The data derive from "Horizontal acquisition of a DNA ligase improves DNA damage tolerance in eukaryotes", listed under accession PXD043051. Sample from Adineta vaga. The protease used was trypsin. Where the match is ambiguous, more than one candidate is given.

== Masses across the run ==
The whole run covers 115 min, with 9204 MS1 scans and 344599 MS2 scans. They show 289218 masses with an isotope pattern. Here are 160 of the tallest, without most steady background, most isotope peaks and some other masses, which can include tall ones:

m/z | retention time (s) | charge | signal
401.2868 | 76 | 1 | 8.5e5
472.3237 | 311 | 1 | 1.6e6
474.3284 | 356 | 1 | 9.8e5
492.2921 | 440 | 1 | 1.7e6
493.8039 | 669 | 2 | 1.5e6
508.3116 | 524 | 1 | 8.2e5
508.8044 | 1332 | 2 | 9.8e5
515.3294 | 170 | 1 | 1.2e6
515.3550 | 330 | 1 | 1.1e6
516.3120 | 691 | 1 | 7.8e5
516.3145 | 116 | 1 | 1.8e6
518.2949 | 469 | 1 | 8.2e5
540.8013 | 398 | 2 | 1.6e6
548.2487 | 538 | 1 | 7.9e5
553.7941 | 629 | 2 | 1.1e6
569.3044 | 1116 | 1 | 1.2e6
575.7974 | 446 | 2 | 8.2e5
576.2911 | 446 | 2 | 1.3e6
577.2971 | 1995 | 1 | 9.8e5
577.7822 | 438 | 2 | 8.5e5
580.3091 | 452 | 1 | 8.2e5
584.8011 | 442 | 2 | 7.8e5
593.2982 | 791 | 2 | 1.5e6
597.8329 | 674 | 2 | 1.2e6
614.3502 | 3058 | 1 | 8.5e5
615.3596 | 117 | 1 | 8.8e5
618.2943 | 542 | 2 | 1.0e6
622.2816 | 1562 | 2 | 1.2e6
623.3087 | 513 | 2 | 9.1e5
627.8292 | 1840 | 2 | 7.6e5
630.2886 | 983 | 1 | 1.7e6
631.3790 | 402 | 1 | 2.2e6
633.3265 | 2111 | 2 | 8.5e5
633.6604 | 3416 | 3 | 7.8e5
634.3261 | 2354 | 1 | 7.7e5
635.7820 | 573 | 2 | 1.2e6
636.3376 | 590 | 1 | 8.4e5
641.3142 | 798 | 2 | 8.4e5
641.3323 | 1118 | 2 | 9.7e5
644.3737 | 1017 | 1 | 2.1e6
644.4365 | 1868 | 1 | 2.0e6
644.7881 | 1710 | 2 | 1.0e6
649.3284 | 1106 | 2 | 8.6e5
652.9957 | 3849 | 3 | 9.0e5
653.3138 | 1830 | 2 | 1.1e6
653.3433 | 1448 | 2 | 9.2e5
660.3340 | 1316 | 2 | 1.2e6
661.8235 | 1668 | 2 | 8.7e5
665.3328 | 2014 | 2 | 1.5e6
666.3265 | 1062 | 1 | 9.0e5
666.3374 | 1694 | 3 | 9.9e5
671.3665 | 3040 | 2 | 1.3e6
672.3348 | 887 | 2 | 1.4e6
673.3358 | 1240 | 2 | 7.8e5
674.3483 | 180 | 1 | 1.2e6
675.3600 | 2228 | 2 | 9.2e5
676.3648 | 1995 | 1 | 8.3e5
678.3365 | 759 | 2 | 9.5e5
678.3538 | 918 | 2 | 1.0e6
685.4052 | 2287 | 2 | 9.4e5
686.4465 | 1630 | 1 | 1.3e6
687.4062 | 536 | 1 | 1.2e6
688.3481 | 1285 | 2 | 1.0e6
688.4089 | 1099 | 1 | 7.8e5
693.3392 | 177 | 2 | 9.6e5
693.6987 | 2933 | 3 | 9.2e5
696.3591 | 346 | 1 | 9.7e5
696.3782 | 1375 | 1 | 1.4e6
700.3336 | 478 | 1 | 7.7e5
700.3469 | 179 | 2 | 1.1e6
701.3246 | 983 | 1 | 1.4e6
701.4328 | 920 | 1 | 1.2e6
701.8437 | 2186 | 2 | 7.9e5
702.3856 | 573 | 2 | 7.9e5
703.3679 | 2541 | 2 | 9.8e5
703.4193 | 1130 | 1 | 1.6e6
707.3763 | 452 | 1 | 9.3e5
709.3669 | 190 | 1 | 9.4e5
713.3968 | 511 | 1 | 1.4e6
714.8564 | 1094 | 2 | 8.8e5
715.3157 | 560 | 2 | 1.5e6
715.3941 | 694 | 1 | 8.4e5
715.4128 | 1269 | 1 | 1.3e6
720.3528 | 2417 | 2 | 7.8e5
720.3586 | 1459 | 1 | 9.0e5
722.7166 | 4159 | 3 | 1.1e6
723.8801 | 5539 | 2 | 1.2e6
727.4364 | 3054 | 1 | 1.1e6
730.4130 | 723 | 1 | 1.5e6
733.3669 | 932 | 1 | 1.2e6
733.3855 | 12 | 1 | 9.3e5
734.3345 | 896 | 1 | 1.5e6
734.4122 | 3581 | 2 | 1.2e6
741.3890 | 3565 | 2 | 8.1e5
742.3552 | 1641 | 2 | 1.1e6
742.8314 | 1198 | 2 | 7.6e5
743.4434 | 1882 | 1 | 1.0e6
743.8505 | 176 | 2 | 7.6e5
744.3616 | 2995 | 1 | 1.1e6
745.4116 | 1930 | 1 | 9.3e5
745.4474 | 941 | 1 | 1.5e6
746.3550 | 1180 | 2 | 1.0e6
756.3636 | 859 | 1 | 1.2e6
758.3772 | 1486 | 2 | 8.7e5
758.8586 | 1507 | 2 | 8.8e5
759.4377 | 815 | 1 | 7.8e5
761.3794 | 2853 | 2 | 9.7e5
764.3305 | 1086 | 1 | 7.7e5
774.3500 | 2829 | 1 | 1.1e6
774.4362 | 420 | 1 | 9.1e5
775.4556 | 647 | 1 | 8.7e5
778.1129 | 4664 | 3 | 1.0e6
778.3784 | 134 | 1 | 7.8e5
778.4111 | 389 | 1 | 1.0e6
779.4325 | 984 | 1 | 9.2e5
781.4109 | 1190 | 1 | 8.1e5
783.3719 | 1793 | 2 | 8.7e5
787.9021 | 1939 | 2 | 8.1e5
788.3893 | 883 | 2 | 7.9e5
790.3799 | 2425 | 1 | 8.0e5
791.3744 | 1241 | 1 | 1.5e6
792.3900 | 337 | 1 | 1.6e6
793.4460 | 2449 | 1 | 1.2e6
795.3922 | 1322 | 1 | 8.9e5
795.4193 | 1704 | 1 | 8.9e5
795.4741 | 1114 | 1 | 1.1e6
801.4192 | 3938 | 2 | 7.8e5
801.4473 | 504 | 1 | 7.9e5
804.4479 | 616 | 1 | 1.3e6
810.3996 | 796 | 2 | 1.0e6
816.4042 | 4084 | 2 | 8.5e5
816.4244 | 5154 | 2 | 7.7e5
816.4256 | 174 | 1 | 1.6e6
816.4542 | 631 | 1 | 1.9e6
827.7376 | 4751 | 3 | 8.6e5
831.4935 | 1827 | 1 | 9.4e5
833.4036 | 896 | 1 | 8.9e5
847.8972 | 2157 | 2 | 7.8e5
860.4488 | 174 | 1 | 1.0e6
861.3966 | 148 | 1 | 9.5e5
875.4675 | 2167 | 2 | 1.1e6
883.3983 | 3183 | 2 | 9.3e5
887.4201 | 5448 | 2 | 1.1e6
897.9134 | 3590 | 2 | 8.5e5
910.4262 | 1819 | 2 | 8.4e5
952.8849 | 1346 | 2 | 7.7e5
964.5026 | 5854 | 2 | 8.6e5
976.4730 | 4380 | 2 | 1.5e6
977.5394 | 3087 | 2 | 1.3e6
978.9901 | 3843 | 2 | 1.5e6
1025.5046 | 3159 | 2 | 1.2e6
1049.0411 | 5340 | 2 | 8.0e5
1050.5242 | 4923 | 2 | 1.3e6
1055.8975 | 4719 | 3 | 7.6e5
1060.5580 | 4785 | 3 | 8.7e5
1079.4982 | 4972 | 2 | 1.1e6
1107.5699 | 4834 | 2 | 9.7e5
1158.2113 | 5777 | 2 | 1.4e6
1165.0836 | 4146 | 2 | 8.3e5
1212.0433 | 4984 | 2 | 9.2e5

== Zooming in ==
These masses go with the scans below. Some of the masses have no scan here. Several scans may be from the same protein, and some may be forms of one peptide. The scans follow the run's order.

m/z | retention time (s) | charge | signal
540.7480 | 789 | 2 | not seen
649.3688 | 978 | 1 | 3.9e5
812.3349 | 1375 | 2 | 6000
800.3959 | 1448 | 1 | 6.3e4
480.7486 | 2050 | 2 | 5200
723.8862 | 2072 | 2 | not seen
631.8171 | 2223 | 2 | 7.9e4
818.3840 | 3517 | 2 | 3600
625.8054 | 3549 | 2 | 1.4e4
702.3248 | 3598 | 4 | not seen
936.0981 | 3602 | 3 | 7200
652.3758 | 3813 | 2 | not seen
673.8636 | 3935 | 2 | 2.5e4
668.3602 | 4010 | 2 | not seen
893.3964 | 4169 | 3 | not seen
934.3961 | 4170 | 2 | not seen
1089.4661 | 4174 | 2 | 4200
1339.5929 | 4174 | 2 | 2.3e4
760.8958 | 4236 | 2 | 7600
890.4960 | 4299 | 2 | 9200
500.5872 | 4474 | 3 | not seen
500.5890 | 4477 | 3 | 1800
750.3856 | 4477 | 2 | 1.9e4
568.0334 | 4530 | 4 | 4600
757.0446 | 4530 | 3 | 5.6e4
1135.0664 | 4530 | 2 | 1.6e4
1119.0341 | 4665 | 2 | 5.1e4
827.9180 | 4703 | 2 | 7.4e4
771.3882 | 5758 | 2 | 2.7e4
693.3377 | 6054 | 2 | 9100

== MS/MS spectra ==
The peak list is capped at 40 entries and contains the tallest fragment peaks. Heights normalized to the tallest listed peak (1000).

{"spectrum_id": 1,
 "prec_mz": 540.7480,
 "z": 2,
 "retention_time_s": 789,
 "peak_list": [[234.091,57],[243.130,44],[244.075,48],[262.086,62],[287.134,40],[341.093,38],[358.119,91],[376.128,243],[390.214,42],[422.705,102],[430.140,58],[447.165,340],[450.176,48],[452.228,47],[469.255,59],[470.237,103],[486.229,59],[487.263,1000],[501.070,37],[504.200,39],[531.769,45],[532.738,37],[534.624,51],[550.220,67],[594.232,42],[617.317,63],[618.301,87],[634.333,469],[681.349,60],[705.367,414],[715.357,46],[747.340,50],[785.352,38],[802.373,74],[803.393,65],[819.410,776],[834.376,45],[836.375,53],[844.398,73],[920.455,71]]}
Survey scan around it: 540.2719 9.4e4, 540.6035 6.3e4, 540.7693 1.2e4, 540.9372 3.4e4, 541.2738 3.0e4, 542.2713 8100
Assignment: C[Carbamidomethyl]TNAFPAGSR
Certainty: 99%
Fragment assignments: 234.091 (a2+), 244.075 (b2-H2O+), 262.086 (b2+), 287.134 (internal TNA), 358.119 (b3-H2O+), 376.128 (b3+), 390.214 (y4+), 430.140 (b4-NH3+), 447.165 (b4+), 469.255 (y5-H2O+), 470.237 (y5-NH3+), 487.263 (y5+), 594.232 (b5+), 634.333 (y6+), 705.367 (y7+), 819.410 (y8+), 920.455 (y9+)

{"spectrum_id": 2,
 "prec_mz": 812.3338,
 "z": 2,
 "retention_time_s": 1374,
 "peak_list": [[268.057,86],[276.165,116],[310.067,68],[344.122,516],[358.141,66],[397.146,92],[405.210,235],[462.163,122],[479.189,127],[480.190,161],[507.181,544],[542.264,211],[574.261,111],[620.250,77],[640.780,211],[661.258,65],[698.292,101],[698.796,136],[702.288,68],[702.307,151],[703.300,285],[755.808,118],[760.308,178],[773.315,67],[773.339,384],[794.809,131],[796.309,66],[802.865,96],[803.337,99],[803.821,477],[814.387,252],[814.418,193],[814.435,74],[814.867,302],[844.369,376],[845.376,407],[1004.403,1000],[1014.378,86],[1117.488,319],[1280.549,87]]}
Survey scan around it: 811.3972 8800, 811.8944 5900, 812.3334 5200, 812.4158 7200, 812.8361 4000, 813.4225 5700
Assignment: NNDYLC[Carbamidomethyl]AAC[Carbamidomethyl]HETR
Certainty: 99%
Fragment assignments: 276.165 (y2+), 344.122 (b3+), 405.210 (y3+), 479.189 (a4+), 507.181 (b4+), 542.264 (y4+), 640.780 (y10++), 698.292 (y11++), 698.796 (y11++ iso1), 702.307 (y5+), 773.339 (y6+), 803.337 (p-H2O++), 803.821 (p-NH3++), 844.369 (y7+), 845.376 (y7+ iso1), 1004.403 (y8+), 1117.488 (y9+), 1280.549 (y10+)

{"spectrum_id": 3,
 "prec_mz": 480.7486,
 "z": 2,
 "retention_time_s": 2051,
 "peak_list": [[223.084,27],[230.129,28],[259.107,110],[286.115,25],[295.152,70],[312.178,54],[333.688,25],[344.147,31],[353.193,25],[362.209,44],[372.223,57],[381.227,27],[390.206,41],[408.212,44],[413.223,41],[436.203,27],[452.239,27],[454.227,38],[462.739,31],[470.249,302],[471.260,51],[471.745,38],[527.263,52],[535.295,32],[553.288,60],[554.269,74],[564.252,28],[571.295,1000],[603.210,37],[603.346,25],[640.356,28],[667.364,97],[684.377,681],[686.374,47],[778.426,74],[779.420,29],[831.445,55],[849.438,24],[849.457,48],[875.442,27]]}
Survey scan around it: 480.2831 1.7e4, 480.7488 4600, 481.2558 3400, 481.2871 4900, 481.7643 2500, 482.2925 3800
Assignment: [Acetyl]-SFLTGTHR
Certainty: 99%
Fragment assignments: 259.107 (b2-H2O+), 295.152 (y2-NH3+), 312.178 (y2+), 333.688 (y6-H2O++), 362.209 (a3+), 390.206 (b3+), 413.223 (y3+), 452.239 (y4-H2O+), 470.249 (y4+), 471.745 (p-H2O++), 553.288 (y5-H2O+), 554.269 (y5-NH3+), 571.295 (y5+), 667.364 (y6-NH3+), 684.377 (y6+), 831.445 (y7+)

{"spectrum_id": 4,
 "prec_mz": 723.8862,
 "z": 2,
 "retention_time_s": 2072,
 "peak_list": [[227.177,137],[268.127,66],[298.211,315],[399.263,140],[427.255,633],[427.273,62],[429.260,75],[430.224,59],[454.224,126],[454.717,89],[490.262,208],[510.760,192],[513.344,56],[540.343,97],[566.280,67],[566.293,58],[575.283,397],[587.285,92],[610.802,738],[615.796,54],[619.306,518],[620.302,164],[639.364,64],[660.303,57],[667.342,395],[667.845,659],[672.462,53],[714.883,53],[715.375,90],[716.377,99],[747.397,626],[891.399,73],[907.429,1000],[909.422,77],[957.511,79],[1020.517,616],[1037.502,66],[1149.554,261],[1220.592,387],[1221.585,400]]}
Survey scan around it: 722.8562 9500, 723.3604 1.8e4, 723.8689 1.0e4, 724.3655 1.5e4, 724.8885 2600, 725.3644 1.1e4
Assignment: LIAEIC[Carbamidomethyl]KEESVR
Certainty: 99%
Fragment assignments: 227.177 (b2+), 298.211 (b3+), 399.263 (a4+), 427.255 (b4+), 454.224 (y7++), 490.262 (y4+), 510.760 (y8++), 540.343 (b5+), 566.280 (y9-H2O++), 575.283 (y9++), 587.285 (b10++), 610.802 (y10++), 619.306 (y5+), 667.342 (y11++), 714.883 (p-H2O++), 715.375 (p-NH3++), 747.397 (y6+), 907.429 (y7+), 957.511 (b8+), 1020.517 (y8+), 1149.554 (y9+), 1220.592 (y10+), 1221.585 (y10+ iso1)

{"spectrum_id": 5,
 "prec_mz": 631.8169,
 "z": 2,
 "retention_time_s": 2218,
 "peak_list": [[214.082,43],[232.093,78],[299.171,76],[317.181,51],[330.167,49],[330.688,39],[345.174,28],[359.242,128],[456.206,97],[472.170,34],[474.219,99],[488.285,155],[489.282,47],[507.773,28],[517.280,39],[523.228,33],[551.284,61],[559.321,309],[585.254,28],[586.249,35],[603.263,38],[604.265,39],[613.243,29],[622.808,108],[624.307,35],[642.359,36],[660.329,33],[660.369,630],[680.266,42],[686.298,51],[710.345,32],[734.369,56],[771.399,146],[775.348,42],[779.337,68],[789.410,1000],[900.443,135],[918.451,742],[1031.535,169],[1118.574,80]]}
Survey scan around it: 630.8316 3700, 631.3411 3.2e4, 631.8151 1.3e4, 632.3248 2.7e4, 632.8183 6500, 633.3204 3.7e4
Assignment: SGSLEETAEAIR
Certainty: 99%
Fragment assignments: 214.082 (b3-H2O+), 232.093 (b3+), 317.181 (a4+), 330.167 (internal SLE), 330.688 (y6++), 345.174 (b4+), 359.242 (y3+), 456.206 (b5-H2O+), 474.219 (b5+), 488.285 (y4+), 559.321 (y5+), 585.254 (b6-H2O+), 603.263 (b6+), 622.808 (p-H2O++), 642.359 (y6-H2O+), 660.369 (y6+), 686.298 (b7-H2O+), 771.399 (y7-H2O+), 775.348 (b8+), 789.410 (y7+), 900.443 (y8-H2O+), 918.451 (y8+), 1031.535 (y9+), 1118.574 (y10+)

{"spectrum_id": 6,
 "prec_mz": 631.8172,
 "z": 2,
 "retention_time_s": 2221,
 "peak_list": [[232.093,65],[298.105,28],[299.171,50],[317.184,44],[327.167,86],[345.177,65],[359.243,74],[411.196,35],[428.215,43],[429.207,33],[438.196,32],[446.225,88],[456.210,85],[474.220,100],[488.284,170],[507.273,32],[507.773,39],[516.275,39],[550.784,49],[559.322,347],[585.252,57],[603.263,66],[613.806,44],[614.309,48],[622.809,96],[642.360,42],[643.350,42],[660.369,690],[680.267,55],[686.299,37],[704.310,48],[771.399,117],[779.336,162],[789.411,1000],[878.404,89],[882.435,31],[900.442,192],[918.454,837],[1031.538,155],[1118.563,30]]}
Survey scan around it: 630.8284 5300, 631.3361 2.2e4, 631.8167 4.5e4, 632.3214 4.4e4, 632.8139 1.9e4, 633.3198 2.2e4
The same precursor as scan 5 and at about the same time. Recurring here: that scan's y3+, y4+, y5+, y6+, y7+, y8+, y9+ and y10+.
Assignment: SGSLEETAEAIR
Certainty: 99%
Fragment assignments: 232.093 (b3+), 317.184 (a4+), 327.167 (b4-H2O+), 345.177 (b4+), 359.243 (y3+), 446.225 (a5+), 456.210 (b5-H2O+), 474.220 (b5+), 488.284 (y4+), 507.273 (y9-H2O++), 507.773 (y9-H2O++ iso1), 516.275 (y9++), 550.784 (y10-H2O++), 559.322 (y5+), 585.252 (b6-H2O+), 603.263 (b6+), 622.809 (p-H2O++), 642.360 (y6-H2O+), 660.369 (y6+), 686.299 (b7-H2O+), 704.310 (b7+), 771.399 (y7-H2O+), 789.411 (y7+), 900.442 (y8-H2O+), 918.454 (y8+), 1031.538 (y9+), 1118.563 (y10+)

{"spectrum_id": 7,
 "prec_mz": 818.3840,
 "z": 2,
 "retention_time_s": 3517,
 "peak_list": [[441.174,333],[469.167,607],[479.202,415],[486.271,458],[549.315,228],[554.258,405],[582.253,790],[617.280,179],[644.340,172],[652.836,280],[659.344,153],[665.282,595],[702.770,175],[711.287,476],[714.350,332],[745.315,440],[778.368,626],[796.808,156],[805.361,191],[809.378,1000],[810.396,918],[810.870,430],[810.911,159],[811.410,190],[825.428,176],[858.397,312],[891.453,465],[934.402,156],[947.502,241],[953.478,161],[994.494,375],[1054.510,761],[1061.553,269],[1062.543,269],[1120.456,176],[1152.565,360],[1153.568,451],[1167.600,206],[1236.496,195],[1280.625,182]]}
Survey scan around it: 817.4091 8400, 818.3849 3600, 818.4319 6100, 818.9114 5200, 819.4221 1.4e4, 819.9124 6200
Assignment: ESDHLYILWC[Carbamidomethyl]SGR
Certainty: 99%
Fragment assignments: 441.174 (a4+), 469.167 (b4+), 479.202 (y4+), 554.258 (a5+), 582.253 (b5+), 652.836 (y10++), 665.282 (y5+), 745.315 (b6+), 778.368 (y6+), 809.378 (p-H2O++), 858.397 (b7+), 891.453 (y7+), 953.478 (b8-H2O+), 1054.510 (y8+), 1167.600 (y9+)

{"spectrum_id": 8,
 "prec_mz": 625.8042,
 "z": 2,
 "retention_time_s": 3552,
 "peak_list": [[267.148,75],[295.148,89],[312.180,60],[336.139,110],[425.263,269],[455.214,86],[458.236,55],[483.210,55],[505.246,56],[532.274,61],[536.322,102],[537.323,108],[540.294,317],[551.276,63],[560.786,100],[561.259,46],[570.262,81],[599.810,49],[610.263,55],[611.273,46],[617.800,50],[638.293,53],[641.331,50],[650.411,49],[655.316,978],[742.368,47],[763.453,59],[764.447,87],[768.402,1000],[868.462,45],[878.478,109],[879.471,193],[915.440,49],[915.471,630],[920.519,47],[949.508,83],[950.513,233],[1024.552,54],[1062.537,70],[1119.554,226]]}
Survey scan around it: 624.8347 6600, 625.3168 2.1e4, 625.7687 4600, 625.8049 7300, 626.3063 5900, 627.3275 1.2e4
Assignment: MGFFIDDLHR
Certainty: 99%
Fragment assignments: 295.148 (y2-NH3+), 312.180 (y2+), 336.139 (b3+), 425.263 (y3+), 455.214 (a4+), 458.236 (y7++), 483.210 (b4+), 540.294 (y4+), 551.276 (y9-H2O++), 638.293 (y5-NH3+), 655.316 (y5+), 768.402 (y6+), 915.471 (y7+), 1062.537 (y8+), 1119.554 (y9+)
Looks chimeric with: GELADNITFIR, 2+, precursor 624.83. Ions: 536.322 (y4+), 763.453 (y6+), 878.478 (y7+), 949.508 (y8+)

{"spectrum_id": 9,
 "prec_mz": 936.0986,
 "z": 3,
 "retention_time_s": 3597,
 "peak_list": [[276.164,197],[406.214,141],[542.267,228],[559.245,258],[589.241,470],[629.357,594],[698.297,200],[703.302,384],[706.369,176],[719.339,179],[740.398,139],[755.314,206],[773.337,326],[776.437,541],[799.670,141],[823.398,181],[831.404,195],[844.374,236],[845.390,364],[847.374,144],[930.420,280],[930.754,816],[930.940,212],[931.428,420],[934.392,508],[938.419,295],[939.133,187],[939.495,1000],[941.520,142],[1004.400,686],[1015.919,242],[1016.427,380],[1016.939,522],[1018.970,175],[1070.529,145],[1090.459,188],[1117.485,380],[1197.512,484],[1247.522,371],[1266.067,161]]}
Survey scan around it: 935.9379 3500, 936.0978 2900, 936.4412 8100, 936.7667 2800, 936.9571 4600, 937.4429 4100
Relative to scan 2, this peptide measures about 1182.62 Da heavier. The peaks in common include scan 2's y2+, y4+, y6+, y7+, y8+, y9+ and y11++.
Assignment: KAITSQFYPFNNDYLC[Carbamidomethyl]AAC[Carbamidomethyl]HETR
Certainty: 99%
Fragment assignments: 276.164 (y2+), 542.267 (y4+), 559.245 (y9++), 629.357 (b6+), 698.297 (y11++), 755.314 (y12++), 773.337 (y6+), 776.437 (b7+), 844.374 (y7+), 845.390 (b14++), 930.420 (p-NH3+++), 930.754 (p-NH3+++ iso1), 934.392 (y15++), 939.495 (b8+), 1004.400 (y8+), 1015.919 (y16++), 1016.427 (y16++ iso1), 1117.485 (y9+), 1247.522 (y20++), 1266.067 (b21++)

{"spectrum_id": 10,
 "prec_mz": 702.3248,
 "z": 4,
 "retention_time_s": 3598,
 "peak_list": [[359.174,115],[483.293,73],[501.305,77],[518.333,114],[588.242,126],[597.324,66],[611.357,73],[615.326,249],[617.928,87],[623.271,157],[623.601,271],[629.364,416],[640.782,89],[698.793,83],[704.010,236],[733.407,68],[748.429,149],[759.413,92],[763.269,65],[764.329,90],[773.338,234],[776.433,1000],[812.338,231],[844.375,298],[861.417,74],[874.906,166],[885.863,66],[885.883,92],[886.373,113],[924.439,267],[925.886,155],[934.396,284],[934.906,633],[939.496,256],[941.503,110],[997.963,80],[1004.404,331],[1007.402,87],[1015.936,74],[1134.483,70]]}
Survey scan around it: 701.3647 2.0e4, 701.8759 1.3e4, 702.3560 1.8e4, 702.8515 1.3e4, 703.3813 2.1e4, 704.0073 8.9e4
The same neutral mass as scan 9, at another charge and at about the same time. The peaks in common include that scan's b6+, b7+, b8+, y6+, y7+, y8+, y15++ and y16++.
Assignment: KAITSQFYPFNNDYLC[Carbamidomethyl]AAC[Carbamidomethyl]HETR
Certainty: 90%
Fragment assignments: 359.174 (internal PFN), 483.293 (b5-H2O+), 501.305 (b5+), 588.242 (internal PFNND), 611.357 (b6-H2O+), 623.271 (y15+++), 623.601 (y15+++ iso1), 629.364 (b6+), 640.782 (y10++), 759.413 (b7-NH3+), 773.338 (y6+), 776.433 (b7+), 812.338 (y13++), 844.375 (y7+), 925.886 (y15-NH3++), 934.396 (y15++), 939.496 (b8+), 1004.404 (y8+), 1015.936 (y16++)

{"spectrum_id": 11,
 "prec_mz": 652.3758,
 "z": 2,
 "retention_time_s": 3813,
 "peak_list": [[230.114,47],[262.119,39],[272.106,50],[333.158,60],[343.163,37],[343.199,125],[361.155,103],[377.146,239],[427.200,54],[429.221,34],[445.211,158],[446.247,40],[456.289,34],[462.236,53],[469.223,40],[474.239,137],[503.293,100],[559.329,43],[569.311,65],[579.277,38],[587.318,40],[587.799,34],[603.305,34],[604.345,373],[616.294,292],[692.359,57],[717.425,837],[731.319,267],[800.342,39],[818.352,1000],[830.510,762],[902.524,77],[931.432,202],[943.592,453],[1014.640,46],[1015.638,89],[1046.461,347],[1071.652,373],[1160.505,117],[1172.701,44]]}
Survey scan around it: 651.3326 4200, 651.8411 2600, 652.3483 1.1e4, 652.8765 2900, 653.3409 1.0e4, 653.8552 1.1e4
Assignment: MTGALIITNLTR
Certainty: 99%
Fragment assignments: 230.114 (internal TGA), 262.119 (a3+), 272.106 (b3-H2O+), 333.158 (a4+), 343.199 (internal TGAL), 361.155 (b4+), 446.247 (a5+), 474.239 (b5+), 503.293 (y4+), 559.329 (a6+), 569.311 (b6-H2O+), 587.318 (b6+), 604.345 (y5+), 717.425 (y6+), 830.510 (y7+), 943.592 (y8+), 1014.640 (y9+), 1071.652 (y10+), 1172.701 (y11+)

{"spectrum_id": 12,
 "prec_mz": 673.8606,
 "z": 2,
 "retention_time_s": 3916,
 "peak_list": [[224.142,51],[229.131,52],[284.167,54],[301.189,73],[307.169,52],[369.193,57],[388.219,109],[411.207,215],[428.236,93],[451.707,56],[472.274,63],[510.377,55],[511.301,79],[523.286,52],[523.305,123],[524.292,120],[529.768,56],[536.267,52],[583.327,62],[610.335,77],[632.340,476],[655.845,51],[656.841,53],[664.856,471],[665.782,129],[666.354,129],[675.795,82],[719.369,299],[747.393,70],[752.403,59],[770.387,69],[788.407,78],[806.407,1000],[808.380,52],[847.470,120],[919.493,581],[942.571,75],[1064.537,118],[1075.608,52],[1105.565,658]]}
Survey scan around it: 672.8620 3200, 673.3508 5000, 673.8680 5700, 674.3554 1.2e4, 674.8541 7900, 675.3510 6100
Assignment: QIWLSSPFSGPK
Certainty: 99%
Fragment assignments: 224.142 (b2-H2O+), 301.189 (y3+), 388.219 (y4+), 411.207 (b3-NH3+), 428.236 (b3+), 523.305 (b4-H2O+), 524.292 (b4-NH3+), 610.335 (b5-H2O+), 632.340 (y6+), 664.856 (p-H2O++), 719.369 (y7+), 788.407 (y8-H2O+), 806.407 (y8+), 919.493 (y9+), 1105.565 (y10+)

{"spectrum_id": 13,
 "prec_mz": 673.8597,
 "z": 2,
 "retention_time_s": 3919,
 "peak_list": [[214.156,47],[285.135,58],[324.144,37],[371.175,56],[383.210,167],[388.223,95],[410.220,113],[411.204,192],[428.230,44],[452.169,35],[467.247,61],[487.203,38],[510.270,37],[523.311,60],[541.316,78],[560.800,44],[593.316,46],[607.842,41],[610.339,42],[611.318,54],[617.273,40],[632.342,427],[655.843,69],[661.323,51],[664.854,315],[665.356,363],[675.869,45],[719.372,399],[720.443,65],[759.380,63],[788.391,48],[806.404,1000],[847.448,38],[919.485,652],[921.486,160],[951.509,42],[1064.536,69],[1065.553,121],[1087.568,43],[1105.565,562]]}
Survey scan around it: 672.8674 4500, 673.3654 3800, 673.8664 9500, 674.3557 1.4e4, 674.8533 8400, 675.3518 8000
The same precursor as scan 12 and at about the same time. The peaks in common include scan 12's b3+, y4+, y6+, y7+, y8+, y9+ and y10+.
Assignment: QIWLSSPFSGPK
Certainty: 99%
Fragment assignments: 214.156 (a2+), 388.223 (y4+), 410.220 (b3-H2O+), 411.204 (b3-NH3+), 428.230 (b3+), 523.311 (b4-H2O+), 541.316 (b4+), 610.339 (b5-H2O+), 611.318 (b5-NH3+), 632.342 (y6+), 664.854 (p-H2O++), 665.356 (p-NH3++), 719.372 (y7+), 788.391 (y8-H2O+), 806.404 (y8+), 919.485 (y9+), 1087.568 (y10-H2O+), 1105.565 (y10+)

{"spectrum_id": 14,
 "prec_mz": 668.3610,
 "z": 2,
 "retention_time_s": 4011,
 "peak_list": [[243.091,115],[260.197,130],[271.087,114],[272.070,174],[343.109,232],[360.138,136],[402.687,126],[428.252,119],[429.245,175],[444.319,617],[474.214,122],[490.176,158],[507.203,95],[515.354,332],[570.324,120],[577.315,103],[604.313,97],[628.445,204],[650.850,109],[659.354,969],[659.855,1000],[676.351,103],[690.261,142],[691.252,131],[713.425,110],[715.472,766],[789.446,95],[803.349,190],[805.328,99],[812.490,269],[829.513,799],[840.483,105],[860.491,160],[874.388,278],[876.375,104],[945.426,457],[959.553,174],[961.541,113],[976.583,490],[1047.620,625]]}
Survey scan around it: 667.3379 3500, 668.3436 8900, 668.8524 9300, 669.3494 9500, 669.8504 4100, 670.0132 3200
Assignment: QC[Carbamidomethyl]AFNSLAAIIK
Certainty: 99%
Fragment assignments: 260.197 (y2+), 271.087 (b2-H2O+), 272.070 (b2-NH3+), 343.109 (b3-NH3+), 360.138 (b3+), 444.319 (y4+), 490.176 (b4-NH3+), 507.203 (b4+), 515.354 (y5+), 628.445 (y6+), 659.354 (p-H2O++), 659.855 (p-NH3++), 690.261 (b6-H2O+), 691.252 (b6-NH3+), 715.472 (y7+), 803.349 (b7-H2O+), 812.490 (y8-NH3+), 829.513 (y8+), 874.388 (b8-H2O+), 945.426 (b9-H2O+), 959.553 (y9-NH3+), 976.583 (y9+), 1047.620 (y10+)
Looks chimeric with: IMMTFSVVPSPK, 2+, precursor 668.85. Ions: 428.252 (y4+), 713.425 (y7+), 860.491 (y8+), 961.541 (y9+)

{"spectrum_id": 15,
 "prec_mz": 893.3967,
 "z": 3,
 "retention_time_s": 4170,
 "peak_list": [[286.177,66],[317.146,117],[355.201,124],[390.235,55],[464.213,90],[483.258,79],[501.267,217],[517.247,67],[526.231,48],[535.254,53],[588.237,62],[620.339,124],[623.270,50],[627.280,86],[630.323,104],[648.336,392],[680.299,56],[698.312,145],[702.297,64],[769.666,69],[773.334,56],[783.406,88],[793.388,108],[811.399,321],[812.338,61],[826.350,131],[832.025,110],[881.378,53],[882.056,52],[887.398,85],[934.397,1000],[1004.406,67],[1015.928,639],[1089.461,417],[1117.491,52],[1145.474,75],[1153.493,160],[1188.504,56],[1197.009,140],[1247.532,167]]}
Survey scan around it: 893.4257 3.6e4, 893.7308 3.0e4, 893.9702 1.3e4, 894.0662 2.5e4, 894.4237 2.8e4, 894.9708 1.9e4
Against scan 10, the neutral mass is about 128.10 Da lighter. The peaks in common include that scan's y6+, y8+, y13++, y15++ and y16++. Shifted by that mass: that scan's b6+ to 501.267 (b5+ here), b7+ to 648.336 (b6+ here), b8+ to 811.399 (b7+ here).
Assignment: AITSQFYPFNNDYLC[Carbamidomethyl]AAC[Carbamidomethyl]HETR
Certainty: 99%
Fragment assignments: 286.177 (b3+), 317.146 (internal TSQ), 355.201 (b4-H2O+), 464.213 (internal TSQF), 483.258 (b5-H2O+), 501.267 (b5+), 526.231 (internal SQFY), 620.339 (a6+), 630.323 (b6-H2O+), 648.336 (b6+), 702.297 (y5+), 773.334 (y6+), 783.406 (a7+), 793.388 (b7-H2O+), 811.399 (b7+), 812.338 (y13++), 832.025 (y20+++), 887.398 (p-H2O+++), 934.397 (y15++), 1004.406 (y8+), 1015.928 (y16++), 1089.461 (y17++), 1117.491 (y9+), 1153.493 (y18++), 1188.504 (y19-NH3++), 1197.009 (y19++), 1247.532 (y20++)

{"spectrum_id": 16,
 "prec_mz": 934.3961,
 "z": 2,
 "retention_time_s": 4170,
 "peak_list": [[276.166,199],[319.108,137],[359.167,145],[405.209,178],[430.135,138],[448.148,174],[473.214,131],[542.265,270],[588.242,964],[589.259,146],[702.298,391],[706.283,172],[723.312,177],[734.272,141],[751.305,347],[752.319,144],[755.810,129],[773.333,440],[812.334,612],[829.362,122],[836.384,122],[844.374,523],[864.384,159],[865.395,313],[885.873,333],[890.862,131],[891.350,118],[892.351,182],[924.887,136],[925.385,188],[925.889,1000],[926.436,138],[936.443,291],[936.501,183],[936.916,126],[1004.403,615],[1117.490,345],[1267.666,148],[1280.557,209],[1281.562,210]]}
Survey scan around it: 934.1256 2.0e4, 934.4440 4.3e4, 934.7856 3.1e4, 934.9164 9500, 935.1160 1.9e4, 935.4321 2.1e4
Against scan 2, the neutral mass is about 244.12 Da heavier. The peaks in common include scan 2's y3+, y4+, y5+, y6+, y7+, y8+, y9+ and y10+. Moved by the same mass: that scan's b3+ to 588.242 (b5+ here), b4+ to 751.305 (b6+ here).
Assignment: PFNNDYLC[Carbamidomethyl]AAC[Carbamidomethyl]HETR
Certainty: 99%
Fragment assignments: 276.166 (y2+), 359.167 (b3+), 405.209 (y3+), 473.214 (b4+), 542.265 (y4+), 588.242 (b5+), 702.298 (y5+), 723.312 (a6+), 734.272 (b6-NH3+), 751.305 (b6+), 773.333 (y6+), 812.334 (y13++), 844.374 (y7+), 864.384 (b7+), 885.873 (y14++), 925.385 (p-H2O++), 925.889 (p-NH3++), 1004.403 (y8+), 1117.490 (y9+), 1280.557 (y10+), 1281.562 (y10+ iso1)

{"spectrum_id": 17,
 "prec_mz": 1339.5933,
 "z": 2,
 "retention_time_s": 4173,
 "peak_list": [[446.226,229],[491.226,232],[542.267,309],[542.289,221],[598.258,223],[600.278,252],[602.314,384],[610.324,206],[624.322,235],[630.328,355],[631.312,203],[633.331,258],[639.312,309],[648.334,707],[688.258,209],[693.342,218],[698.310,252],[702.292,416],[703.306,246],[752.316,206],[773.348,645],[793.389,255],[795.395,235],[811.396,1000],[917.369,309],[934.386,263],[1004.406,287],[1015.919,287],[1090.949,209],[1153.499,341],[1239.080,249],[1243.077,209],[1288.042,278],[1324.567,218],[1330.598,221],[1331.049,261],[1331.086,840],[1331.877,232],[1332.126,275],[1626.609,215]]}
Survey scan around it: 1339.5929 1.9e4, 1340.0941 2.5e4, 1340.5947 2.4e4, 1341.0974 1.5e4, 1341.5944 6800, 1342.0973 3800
Same neutral mass as scan 15, at another charge and at about the same time. The peaks in common include that scan's b6+, b7+, y5+, y6+, y8+, y15++, y16++ and y18++.
Assignment: AITSQFYPFNNDYLC[Carbamidomethyl]AAC[Carbamidomethyl]HETR
Certainty: 90%
Fragment assignments: 542.267 (y4+), 630.328 (b6-H2O+), 631.312 (b6-NH3+), 648.334 (b6+), 702.292 (y5+), 773.348 (y6+), 793.389 (b7-H2O+), 811.396 (b7+), 934.386 (y15++), 1004.406 (y8+), 1015.919 (y16++), 1153.499 (y18++), 1330.598 (p-H2O++), 1331.086 (p-NH3++)

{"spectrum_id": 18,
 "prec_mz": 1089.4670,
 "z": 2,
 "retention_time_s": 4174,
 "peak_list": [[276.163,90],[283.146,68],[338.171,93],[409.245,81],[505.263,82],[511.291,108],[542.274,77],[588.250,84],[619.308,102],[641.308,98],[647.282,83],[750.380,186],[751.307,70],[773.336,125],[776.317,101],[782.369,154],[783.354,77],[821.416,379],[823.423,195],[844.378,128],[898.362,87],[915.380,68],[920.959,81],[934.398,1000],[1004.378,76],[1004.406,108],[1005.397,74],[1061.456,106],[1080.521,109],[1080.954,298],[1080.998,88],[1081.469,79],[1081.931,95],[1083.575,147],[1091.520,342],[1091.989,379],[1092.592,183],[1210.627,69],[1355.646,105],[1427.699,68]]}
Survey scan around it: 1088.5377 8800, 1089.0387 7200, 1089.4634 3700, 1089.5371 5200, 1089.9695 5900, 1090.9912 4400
Against scan 16, this peptide measures about 310.14 Da heavier. The peaks in common include scan 16's y2+, y4+, y6+, y7+ and y8+. Shifted by that mass: scan 16's b4+ to 783.354 (b6+ here), b6+ to 1061.456 (b8+ here).
Assignment: FYPFNNDYLC[Carbamidomethyl]AAC[Carbamidomethyl]HETR
Certainty: 99%
Fragment assignments: 276.163 (y2+), 283.146 (a2+), 542.274 (y4+), 751.307 (internal PFNNDY), 773.336 (y6+), 783.354 (b6+), 844.378 (y7+), 898.362 (b7+), 934.398 (y15++), 1004.406 (y8+), 1061.456 (b8+), 1080.954 (p-NH3++)

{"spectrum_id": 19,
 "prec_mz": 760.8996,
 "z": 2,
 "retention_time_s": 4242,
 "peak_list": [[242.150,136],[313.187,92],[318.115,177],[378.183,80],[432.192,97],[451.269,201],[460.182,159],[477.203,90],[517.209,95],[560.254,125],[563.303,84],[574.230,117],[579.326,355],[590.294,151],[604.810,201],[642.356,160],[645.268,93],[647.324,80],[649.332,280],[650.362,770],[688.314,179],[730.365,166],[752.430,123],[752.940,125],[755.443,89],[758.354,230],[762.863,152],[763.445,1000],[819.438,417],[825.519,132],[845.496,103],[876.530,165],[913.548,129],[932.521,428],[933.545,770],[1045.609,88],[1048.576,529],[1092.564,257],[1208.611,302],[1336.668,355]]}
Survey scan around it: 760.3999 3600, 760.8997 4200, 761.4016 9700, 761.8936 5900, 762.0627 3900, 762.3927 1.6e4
Assignment: AIGAC[Carbamidomethyl]DGLLAQLYR
Certainty: 99%
Fragment assignments: 242.150 (b3+), 313.187 (b4+), 451.269 (y3+), 579.326 (y4+), 604.810 (y10++), 645.268 (b7+), 650.362 (y5+), 758.354 (b8+), 763.445 (y6+), 876.530 (y7+), 933.545 (y8+), 1048.576 (y9+), 1208.611 (y10+), 1336.668 (y12+)

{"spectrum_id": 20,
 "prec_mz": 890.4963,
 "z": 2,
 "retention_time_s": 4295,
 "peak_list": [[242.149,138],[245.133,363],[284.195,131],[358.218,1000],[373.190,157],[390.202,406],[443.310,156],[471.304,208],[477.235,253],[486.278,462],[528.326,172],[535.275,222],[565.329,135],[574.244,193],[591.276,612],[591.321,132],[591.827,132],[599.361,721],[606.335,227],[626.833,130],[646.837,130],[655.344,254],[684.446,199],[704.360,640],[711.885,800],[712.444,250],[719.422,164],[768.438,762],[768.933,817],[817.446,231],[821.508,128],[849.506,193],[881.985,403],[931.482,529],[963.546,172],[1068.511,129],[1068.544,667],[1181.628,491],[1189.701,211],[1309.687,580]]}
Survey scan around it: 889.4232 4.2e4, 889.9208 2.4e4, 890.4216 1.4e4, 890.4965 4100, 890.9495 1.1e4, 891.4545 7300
Assignment: MIILGALHNIINSNEK
Certainty: 99%
Fragment assignments: 242.149 (internal LGA), 245.133 (b2+), 284.195 (internal ILG), 358.218 (b3+), 390.202 (y3+), 471.304 (b4+), 477.235 (y4+), 528.326 (b5+), 574.244 (y5-NH3+), 591.276 (y5+), 591.321 (y10++), 591.827 (y10++ iso1), 599.361 (b6+), 626.833 (y11++), 646.837 (y12-NH3++), 655.344 (y12++), 684.446 (a7+), 704.360 (y6+), 711.885 (y13++), 712.444 (b7+), 768.438 (y14++), 768.933 (y14++ iso1), 817.446 (y7+), 821.508 (a8+), 849.506 (b8+), 881.985 (p-NH3++), 931.482 (y8+), 963.546 (b9+), 1068.544 (y9+), 1181.628 (y10+), 1189.701 (b11+), 1309.687 (y12+)

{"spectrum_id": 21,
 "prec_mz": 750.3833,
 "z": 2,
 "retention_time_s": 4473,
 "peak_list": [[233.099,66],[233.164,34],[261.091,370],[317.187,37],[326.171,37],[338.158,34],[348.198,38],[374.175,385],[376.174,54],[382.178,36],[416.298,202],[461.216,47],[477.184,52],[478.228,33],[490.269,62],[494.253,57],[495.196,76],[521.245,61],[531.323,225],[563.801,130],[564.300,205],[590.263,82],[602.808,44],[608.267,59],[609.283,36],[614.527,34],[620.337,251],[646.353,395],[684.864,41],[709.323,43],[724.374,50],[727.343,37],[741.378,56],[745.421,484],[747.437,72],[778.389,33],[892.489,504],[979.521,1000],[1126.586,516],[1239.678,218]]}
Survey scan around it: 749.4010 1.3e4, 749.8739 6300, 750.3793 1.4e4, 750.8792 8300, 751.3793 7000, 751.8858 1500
Assignment: MELFSFVDDIKR
Certainty: 99%
Fragment assignments: 233.099 (a2+), 261.091 (b2+), 374.175 (b3+), 382.178 (internal FSF), 416.298 (y3+), 490.269 (y8++), 521.245 (b4+), 531.323 (y4+), 563.801 (y9++), 590.263 (b5-H2O+), 608.267 (b5+), 620.337 (y10++), 646.353 (y5+), 684.864 (y11++), 741.378 (p-H2O++), 745.421 (y6+), 892.489 (y7+), 979.521 (y8+), 1126.586 (y9+), 1239.678 (y10+)

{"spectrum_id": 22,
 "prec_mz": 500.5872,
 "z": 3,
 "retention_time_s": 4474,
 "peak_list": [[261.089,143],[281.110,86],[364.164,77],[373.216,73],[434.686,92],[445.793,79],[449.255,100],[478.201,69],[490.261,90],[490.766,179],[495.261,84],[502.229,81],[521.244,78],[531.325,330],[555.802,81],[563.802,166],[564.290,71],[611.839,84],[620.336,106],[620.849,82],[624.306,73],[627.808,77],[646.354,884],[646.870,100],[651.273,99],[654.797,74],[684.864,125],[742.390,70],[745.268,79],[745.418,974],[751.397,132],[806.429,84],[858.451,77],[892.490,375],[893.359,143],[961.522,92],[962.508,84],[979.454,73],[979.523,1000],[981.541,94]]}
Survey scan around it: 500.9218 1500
The same neutral mass as scan 21, at another charge and at about the same time. The peaks in common include scan 21's y5+, y6+, y7+, y8+, y8++, y9++, y10++ and y11++.
Assignment: MELFSFVDDIKR
Certainty: 90%
Fragment assignments: 261.089 (b2+), 373.216 (y6++), 490.261 (y8++), 495.261 (internal LFSF), 521.244 (b4+), 531.325 (y4+), 563.802 (y9++), 611.839 (y10-NH3++), 620.336 (y10++), 646.354 (y5+), 684.864 (y11++), 745.418 (y6+), 892.490 (y7+), 961.522 (y8-H2O+), 962.508 (y8-NH3+), 979.523 (y8+)

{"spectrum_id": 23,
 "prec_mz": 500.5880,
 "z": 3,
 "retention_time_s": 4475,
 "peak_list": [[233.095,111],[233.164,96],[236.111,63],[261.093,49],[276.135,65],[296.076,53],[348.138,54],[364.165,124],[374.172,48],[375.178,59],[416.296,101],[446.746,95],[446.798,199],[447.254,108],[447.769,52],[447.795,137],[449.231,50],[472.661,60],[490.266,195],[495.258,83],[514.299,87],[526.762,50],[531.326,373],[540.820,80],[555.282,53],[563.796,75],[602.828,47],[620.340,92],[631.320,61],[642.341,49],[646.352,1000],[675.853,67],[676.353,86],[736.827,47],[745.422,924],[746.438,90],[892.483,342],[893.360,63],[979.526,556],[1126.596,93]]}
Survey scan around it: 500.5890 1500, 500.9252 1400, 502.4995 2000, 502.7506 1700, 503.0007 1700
The same precursor as scan 22 and at about the same time. Recurring here: that scan's y4+, y5+, y6+, y7+, y8+, y8++, y9++ and y10++.
Assignment: MELFSFVDDIKR
Certainty: 99%
Fragment assignments: 233.095 (a2+), 261.093 (b2+), 374.172 (b3+), 416.296 (y3+), 446.746 (y7++), 490.266 (y8++), 495.258 (internal LFSF), 514.299 (y4-NH3+), 531.326 (y4+), 555.282 (y9-NH3++), 563.796 (y9++), 620.340 (y10++), 646.352 (y5+), 675.853 (y11-H2O++), 676.353 (y11-NH3++), 745.422 (y6+), 892.483 (y7+), 979.526 (y8+), 1126.596 (y9+)

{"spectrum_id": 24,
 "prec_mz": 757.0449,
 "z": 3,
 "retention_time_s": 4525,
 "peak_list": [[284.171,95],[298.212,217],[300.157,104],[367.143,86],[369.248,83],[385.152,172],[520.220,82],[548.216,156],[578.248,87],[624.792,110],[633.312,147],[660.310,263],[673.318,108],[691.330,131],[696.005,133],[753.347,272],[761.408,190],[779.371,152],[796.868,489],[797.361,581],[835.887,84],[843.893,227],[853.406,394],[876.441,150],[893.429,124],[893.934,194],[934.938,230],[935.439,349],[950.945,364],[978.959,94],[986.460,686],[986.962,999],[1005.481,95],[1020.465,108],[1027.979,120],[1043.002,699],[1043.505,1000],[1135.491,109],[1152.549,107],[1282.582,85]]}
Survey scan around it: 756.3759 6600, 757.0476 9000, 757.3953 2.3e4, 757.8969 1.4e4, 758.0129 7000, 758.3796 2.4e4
Assignment: AILADVEYLEFEDKYWHK
Certainty: 99%
Fragment assignments: 284.171 (y2+), 298.212 (b3+), 300.157 (internal LAD), 369.248 (b4+), 633.312 (y4+), 761.408 (y5+), 779.371 (y11++), 843.893 (y12++), 876.441 (y6+), 893.429 (y13++), 893.934 (y13++ iso1), 950.945 (y14++), 986.460 (y15++), 986.962 (y15++ iso1), 1005.481 (y7+), 1043.002 (y16++), 1043.505 (y16++ iso1), 1152.549 (y8+)

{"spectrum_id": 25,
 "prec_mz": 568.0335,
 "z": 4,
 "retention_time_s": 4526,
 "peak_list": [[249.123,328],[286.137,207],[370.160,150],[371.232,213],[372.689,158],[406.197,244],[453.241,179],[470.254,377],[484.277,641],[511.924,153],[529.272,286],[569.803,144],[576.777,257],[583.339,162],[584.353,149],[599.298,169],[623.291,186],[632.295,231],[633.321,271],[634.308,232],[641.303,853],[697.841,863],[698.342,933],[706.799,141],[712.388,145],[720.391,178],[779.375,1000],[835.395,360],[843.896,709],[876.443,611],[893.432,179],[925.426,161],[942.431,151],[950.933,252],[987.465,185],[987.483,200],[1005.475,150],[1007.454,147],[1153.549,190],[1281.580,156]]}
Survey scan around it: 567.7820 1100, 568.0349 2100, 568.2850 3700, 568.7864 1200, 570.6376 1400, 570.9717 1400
Same neutral mass as scan 24, at another charge and at about the same time. Recurring here: scan 24's y4+, y6+, y7+, y11++, y12++, y13++ and y14++.
Assignment: AILADVEYLEFEDKYWHK
Certainty: 99%
Fragment assignments: 372.689 (y5-NH3++), 406.197 (internal EYL), 470.254 (y3+), 484.277 (b5+), 576.777 (y8++), 583.339 (b6+), 632.295 (y9-H2O++), 633.321 (y4+), 634.308 (y14+++), 641.303 (y9++), 697.841 (y10++), 698.342 (y10++ iso1), 712.388 (b7+), 779.375 (y11++), 835.395 (y12-NH3++), 843.896 (y12++), 876.443 (y6+), 893.432 (y13++), 942.431 (y14-NH3++), 950.933 (y14++), 987.465 (y7-H2O+), 1005.475 (y7+), 1281.580 (y9+)

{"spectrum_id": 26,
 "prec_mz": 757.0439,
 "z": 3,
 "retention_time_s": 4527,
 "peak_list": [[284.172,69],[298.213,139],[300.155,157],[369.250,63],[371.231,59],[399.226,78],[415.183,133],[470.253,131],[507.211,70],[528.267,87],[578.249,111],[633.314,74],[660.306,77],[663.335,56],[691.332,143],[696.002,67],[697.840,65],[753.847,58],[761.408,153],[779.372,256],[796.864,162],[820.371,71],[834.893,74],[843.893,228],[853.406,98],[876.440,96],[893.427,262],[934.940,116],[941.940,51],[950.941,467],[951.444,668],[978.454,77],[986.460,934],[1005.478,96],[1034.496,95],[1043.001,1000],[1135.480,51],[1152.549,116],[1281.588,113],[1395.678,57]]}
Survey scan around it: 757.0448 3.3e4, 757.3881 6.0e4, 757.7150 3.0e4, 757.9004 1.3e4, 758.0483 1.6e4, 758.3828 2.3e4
Same precursor as scan 24 and at about the same time. Shared peaks include that scan's y7+, y8+, y11++, y12++, y13++, y14++, y15++ and y16++.
Assignment: AILADVEYLEFEDKYWHK
Certainty: 99%
Fragment assignments: 284.172 (y2+), 298.213 (b3+), 300.155 (internal LAD), 369.250 (b4+), 399.226 (internal LADV), 415.183 (internal ADVE), 470.253 (y3+), 507.211 (internal DVEY), 633.314 (y4+), 697.840 (y10++), 761.408 (y5+), 779.372 (y11++), 834.893 (y12-H2O++), 843.893 (y12++), 876.440 (y6+), 893.427 (y13++), 941.940 (y14-H2O++), 950.941 (y14++), 951.444 (y14++ iso1), 986.460 (y15++), 1005.478 (y7+), 1034.496 (y16-NH3++), 1043.001 (y16++), 1152.549 (y8+), 1281.588 (y9+)

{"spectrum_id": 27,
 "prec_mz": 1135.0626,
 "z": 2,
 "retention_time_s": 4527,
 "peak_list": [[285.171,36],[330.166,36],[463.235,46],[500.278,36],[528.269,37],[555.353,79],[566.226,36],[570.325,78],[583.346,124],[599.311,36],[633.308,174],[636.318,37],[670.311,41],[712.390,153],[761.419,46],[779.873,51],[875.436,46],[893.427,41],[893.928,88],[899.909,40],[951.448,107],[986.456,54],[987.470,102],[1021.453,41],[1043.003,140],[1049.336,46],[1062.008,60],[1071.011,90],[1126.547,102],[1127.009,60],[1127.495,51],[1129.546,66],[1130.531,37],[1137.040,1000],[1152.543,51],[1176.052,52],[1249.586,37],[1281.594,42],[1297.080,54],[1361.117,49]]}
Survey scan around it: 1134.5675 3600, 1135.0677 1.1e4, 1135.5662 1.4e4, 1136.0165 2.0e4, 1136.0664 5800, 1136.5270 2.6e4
The same neutral mass as scan 26, at another charge and at about the same time. The peaks in common include scan 26's y4+, y5+, y8+, y9+, y13++, y15++ and y16++.
Assignment: AILADVEYLEFEDKYWHK
Certainty: 99%
Fragment assignments: 555.353 (a6+), 583.346 (b6+), 633.308 (y4+), 712.390 (b7+), 761.419 (y5+), 875.436 (b8+), 893.427 (y13++), 893.928 (y13++ iso1), 986.456 (y15++), 987.470 (y7-H2O+), 1043.003 (y16++), 1062.008 (b17++), 1126.547 (p-NH3++), 1152.543 (y8+), 1281.594 (y9+)

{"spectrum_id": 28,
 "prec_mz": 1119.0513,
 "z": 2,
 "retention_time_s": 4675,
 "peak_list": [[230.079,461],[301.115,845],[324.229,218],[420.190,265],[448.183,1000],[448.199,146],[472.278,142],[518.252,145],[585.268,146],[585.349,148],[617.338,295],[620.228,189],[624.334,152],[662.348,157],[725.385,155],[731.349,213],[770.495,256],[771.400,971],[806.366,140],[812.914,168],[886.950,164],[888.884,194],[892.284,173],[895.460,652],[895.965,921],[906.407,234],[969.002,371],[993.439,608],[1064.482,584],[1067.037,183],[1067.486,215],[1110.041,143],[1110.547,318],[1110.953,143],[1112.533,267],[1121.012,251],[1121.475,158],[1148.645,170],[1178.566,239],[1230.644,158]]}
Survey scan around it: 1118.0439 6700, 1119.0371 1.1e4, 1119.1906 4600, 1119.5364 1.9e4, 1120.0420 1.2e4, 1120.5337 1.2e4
Assignment: unassigned

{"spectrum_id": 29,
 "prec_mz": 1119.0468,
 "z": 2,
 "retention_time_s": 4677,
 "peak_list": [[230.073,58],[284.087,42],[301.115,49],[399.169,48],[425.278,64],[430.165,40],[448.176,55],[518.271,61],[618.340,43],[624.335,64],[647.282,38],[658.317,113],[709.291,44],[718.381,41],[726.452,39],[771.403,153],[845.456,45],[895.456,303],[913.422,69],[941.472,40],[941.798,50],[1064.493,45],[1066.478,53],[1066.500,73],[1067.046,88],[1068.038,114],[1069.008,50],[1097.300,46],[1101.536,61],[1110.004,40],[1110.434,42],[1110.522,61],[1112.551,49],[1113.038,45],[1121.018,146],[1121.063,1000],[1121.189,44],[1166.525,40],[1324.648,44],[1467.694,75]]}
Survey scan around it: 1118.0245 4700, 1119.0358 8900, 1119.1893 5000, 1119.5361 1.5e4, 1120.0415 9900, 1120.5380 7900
Assignment: no confident match

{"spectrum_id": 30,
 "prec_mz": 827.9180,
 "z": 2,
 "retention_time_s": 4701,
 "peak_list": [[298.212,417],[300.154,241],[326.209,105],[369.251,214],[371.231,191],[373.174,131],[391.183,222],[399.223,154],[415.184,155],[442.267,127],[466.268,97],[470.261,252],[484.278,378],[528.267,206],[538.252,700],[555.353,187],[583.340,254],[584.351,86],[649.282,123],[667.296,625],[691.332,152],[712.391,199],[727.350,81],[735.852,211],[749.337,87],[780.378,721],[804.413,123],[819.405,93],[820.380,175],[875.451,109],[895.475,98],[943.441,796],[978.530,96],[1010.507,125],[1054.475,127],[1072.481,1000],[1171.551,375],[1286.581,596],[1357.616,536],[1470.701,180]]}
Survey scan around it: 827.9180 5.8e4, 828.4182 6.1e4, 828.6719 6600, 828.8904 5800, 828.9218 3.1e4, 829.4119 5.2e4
Compared with scan 25, the neutral mass is about 614.28 Da lighter. Shared peaks include that scan's b5+, b6+ and b7+. Moved by the same mass: scan 25's y7+ to 391.183 (y3+ here), y9+ to 667.296 (y5+ here).
Assignment: AILADVEYLEFEDK
Certainty: 99%
Fragment assignments: 298.212 (b3+), 300.154 (internal LAD), 369.251 (b4+), 373.174 (y3-H2O+), 391.183 (y3+), 399.223 (internal LADV), 415.184 (internal ADVE), 466.268 (b5-H2O+), 484.278 (b5+), 538.252 (y4+), 555.353 (a6+), 583.340 (b6+), 649.282 (y5-H2O+), 667.296 (y5+), 712.391 (b7+), 735.852 (y12++), 780.378 (y6+), 819.405 (p-NH3++), 875.451 (b8+), 943.441 (y7+), 1054.475 (y8-H2O+), 1072.481 (y8+), 1171.551 (y9+), 1286.581 (y10+), 1357.616 (y11+), 1470.701 (y12+)

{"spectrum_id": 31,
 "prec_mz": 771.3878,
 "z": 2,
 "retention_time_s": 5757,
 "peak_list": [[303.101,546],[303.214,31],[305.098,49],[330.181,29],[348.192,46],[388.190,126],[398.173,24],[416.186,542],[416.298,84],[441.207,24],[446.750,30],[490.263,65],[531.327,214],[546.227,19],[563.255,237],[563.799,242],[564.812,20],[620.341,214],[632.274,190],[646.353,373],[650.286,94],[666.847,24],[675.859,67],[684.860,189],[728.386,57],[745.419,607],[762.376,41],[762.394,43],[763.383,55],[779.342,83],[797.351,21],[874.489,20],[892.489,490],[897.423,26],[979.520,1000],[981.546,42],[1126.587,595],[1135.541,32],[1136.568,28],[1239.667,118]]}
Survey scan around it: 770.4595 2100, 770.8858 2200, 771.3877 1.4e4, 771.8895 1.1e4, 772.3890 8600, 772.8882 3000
Relative to scan 21, this peptide measures about 42.01 Da heavier. Recurring here: scan 21's y7+, y8+, y8++, y9+, y9++, y10+, y10++ and y11++. Shifted by that mass: scan 21's b2+ to 303.101, b3+ to 416.186, b4+ to 563.255, b5+ to 650.286.
Assignment: [Acetyl]-MELFSFVDDIKR
Certainty: 99%
Fragment assignments: 303.101 (b2+), 303.214 (y2+), 330.181 (internal LFS-H2O), 348.192 (internal LFS), 388.190 (a3+), 398.173 (b3-H2O+), 416.186 (b3+), 416.298 (y3+), 446.750 (y7++), 490.263 (y8++), 531.327 (y4+), 563.255 (b4+), 563.799 (y9++), 620.341 (y10++), 632.274 (b5-H2O+), 646.353 (y5+), 650.286 (b5+), 675.859 (y11-H2O++), 684.860 (y11++), 728.386 (y6-NH3+), 745.419 (y6+), 762.376 (p-H2O++), 779.342 (b6-H2O+), 797.351 (b6+), 892.489 (y7+), 979.520 (y8+), 1126.587 (y9+), 1239.667 (y10+)

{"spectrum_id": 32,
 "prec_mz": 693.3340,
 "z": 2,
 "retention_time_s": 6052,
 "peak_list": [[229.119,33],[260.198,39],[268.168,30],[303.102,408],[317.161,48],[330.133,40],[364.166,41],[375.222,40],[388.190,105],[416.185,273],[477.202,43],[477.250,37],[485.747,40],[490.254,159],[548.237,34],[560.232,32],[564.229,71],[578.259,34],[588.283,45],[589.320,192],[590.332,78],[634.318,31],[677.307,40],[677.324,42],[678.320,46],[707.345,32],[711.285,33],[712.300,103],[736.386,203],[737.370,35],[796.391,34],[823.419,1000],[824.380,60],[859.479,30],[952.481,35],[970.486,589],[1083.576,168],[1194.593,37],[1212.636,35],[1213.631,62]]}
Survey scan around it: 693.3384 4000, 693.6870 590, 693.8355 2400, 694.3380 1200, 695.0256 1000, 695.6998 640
Compared with scan 31, this peptide measures about 156.11 Da lighter. Recurring here: that scan's b2+ and b3+. Shifted by that mass: scan 31's y3+ to 260.198 (y2+ here), y4+ to 375.222 (y3+ here), y5+ to 490.254 (y4+ here), y6+ to 589.320 (y5+ here), y7+ to 736.386 (y6+ here).
Assignment: [Acetyl]-MELFSFVDDIK
Certainty: 99%
Fragment assignments: 229.119 (internal DI), 260.198 (y2+), 303.102 (b2+), 330.133 (internal VDD), 375.222 (y3+), 388.190 (a3+), 416.185 (b3+), 477.202 (internal FVDD), 485.747 (y8++), 490.254 (y4+), 589.320 (y5+), 736.386 (y6+), 823.419 (y7+), 952.481 (y8-H2O+), 970.486 (y8+), 1083.576 (y9+), 1194.593 (y10-H2O+), 1212.636 (y10+)

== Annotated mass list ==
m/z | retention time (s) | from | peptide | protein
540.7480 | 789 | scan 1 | C[Carbamidomethyl]TNAFPAGSR | LIM zinc-binding domain-containing protein (A0A816AB07)
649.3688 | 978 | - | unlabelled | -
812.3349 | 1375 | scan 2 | NNDYLC[Carbamidomethyl]AAC[Carbamidomethyl]HETR | LIM zinc-binding domain-containing protein (A0A816AB07)
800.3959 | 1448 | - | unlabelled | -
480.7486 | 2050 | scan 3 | [Acetyl]-SFLTGTHR | PAT complex subunit CCDC47 (A0A813T0H5)
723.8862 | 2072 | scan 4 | LIAEIC[Carbamidomethyl]KEESVR | Uncharacterized protein (A0A813Z657)
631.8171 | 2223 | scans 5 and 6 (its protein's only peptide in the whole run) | SGSLEETAEAIR | Dehydrogenase/reductase SDR family member 1 (A0A815ZWU8) (rests on one peptide)
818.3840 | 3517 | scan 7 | ESDHLYILWC[Carbamidomethyl]SGR | PAT complex subunit CCDC47 (A0A813T0H5)
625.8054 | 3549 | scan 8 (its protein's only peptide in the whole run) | MGFFIDDLHR | ADP ribosyltransferase domain-containing protein (A0A813TU89) (rests on one peptide)
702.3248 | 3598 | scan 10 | KAITSQFYPFNNDYLC[Carbamidomethyl]AAC[Carbamidomethyl]HETR | LIM zinc-binding domain-containing protein (A0A816AB07)
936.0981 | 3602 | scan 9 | KAITSQFYPFNNDYLC[Carbamidomethyl]AAC[Carbamidomethyl]HETR | LIM zinc-binding domain-containing protein (A0A816AB07)
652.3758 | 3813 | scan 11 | MTGALIITNLTR | Uncharacterized protein (A0A813Z657)
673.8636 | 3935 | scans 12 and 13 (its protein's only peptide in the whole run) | QIWLSSPFSGPK | ferroxidase (A0A815JID4) (rests on one peptide)
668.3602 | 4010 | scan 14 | QC[Carbamidomethyl]AFNSLAAIIK | PAT complex subunit CCDC47 (A0A813T0H5)
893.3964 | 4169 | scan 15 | AITSQFYPFNNDYLC[Carbamidomethyl]AAC[Carbamidomethyl]HETR | LIM zinc-binding domain-containing protein (A0A816AB07)
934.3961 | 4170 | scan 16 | PFNNDYLC[Carbamidomethyl]AAC[Carbamidomethyl]HETR | LIM zinc-binding domain-containing protein (A0A816AB07)
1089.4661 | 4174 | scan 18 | FYPFNNDYLC[Carbamidomethyl]AAC[Carbamidomethyl]HETR | LIM zinc-binding domain-containing protein (A0A816AB07)
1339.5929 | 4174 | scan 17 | AITSQFYPFNNDYLC[Carbamidomethyl]AAC[Carbamidomethyl]HETR | LIM zinc-binding domain-containing protein (A0A816AB07)
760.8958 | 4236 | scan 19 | AIGAC[Carbamidomethyl]DGLLAQLYR | PAT complex subunit CCDC47 (A0A813T0H5)
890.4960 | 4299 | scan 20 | MIILGALHNIINSNEK | Uncharacterized protein (A0A813Z657)
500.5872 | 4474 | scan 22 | MELFSFVDDIKR | non-specific serine/threonine protein kinase (A0A813V9V3)
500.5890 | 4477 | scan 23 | MELFSFVDDIKR | non-specific serine/threonine protein kinase (A0A813V9V3)
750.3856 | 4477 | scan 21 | MELFSFVDDIKR | non-specific serine/threonine protein kinase (A0A813V9V3)
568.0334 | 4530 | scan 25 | AILADVEYLEFEDKYWHK | LIM zinc-binding domain-containing protein (A0A816AB07)
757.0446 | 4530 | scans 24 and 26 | AILADVEYLEFEDKYWHK | LIM zinc-binding domain-containing protein (A0A816AB07)
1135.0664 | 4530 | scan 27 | AILADVEYLEFEDKYWHK | LIM zinc-binding domain-containing protein (A0A816AB07)
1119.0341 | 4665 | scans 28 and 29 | unlabelled | -
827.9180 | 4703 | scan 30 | AILADVEYLEFEDK | LIM zinc-binding domain-containing protein (A0A816AB07)
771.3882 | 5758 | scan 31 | [Acetyl]-MELFSFVDDIKR | non-specific serine/threonine protein kinase (A0A813V9V3)
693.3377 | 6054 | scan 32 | [Acetyl]-MELFSFVDDIK | non-specific serine/threonine protein kinase (A0A813V9V3)

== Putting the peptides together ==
- Scans 1, 2, 9, 10, 15, 16, 17, 18, 24, 25, 26, 27 and 30: 8 peptides of LIM zinc-binding domain-containing protein (EDS130_LOCUS18986, A0A816AB07, Adineta ricciae). These scans cover residues 7-16, 37-59 and 131-148 of its 178 residues.
- Scans 3, 7, 14 and 19: 4 peptides of PAT complex subunit CCDC47 (IZO911_LOCUS7064, A0A813T0H5, Adineta steineri). These scans cover residues 197-209, 225-236, 497-504 and 527-540 of its 593 residues.
- Scans 4, 11 and 20: 3 peptides of Uncharacterized protein (EDS130_LOCUS9412, A0A813Z657, Adineta ricciae). These scans cover residues 100-111, 183-198 and 356-367 of its 648 residues.
- Scans 21, 22, 23, 31 and 32: 2 peptides of non-specific serine/threonine protein kinase (IZO911_LOCUS8991, A0A813V9V3, Adineta steineri). These scans cover residues 1-12 of its 657 residues.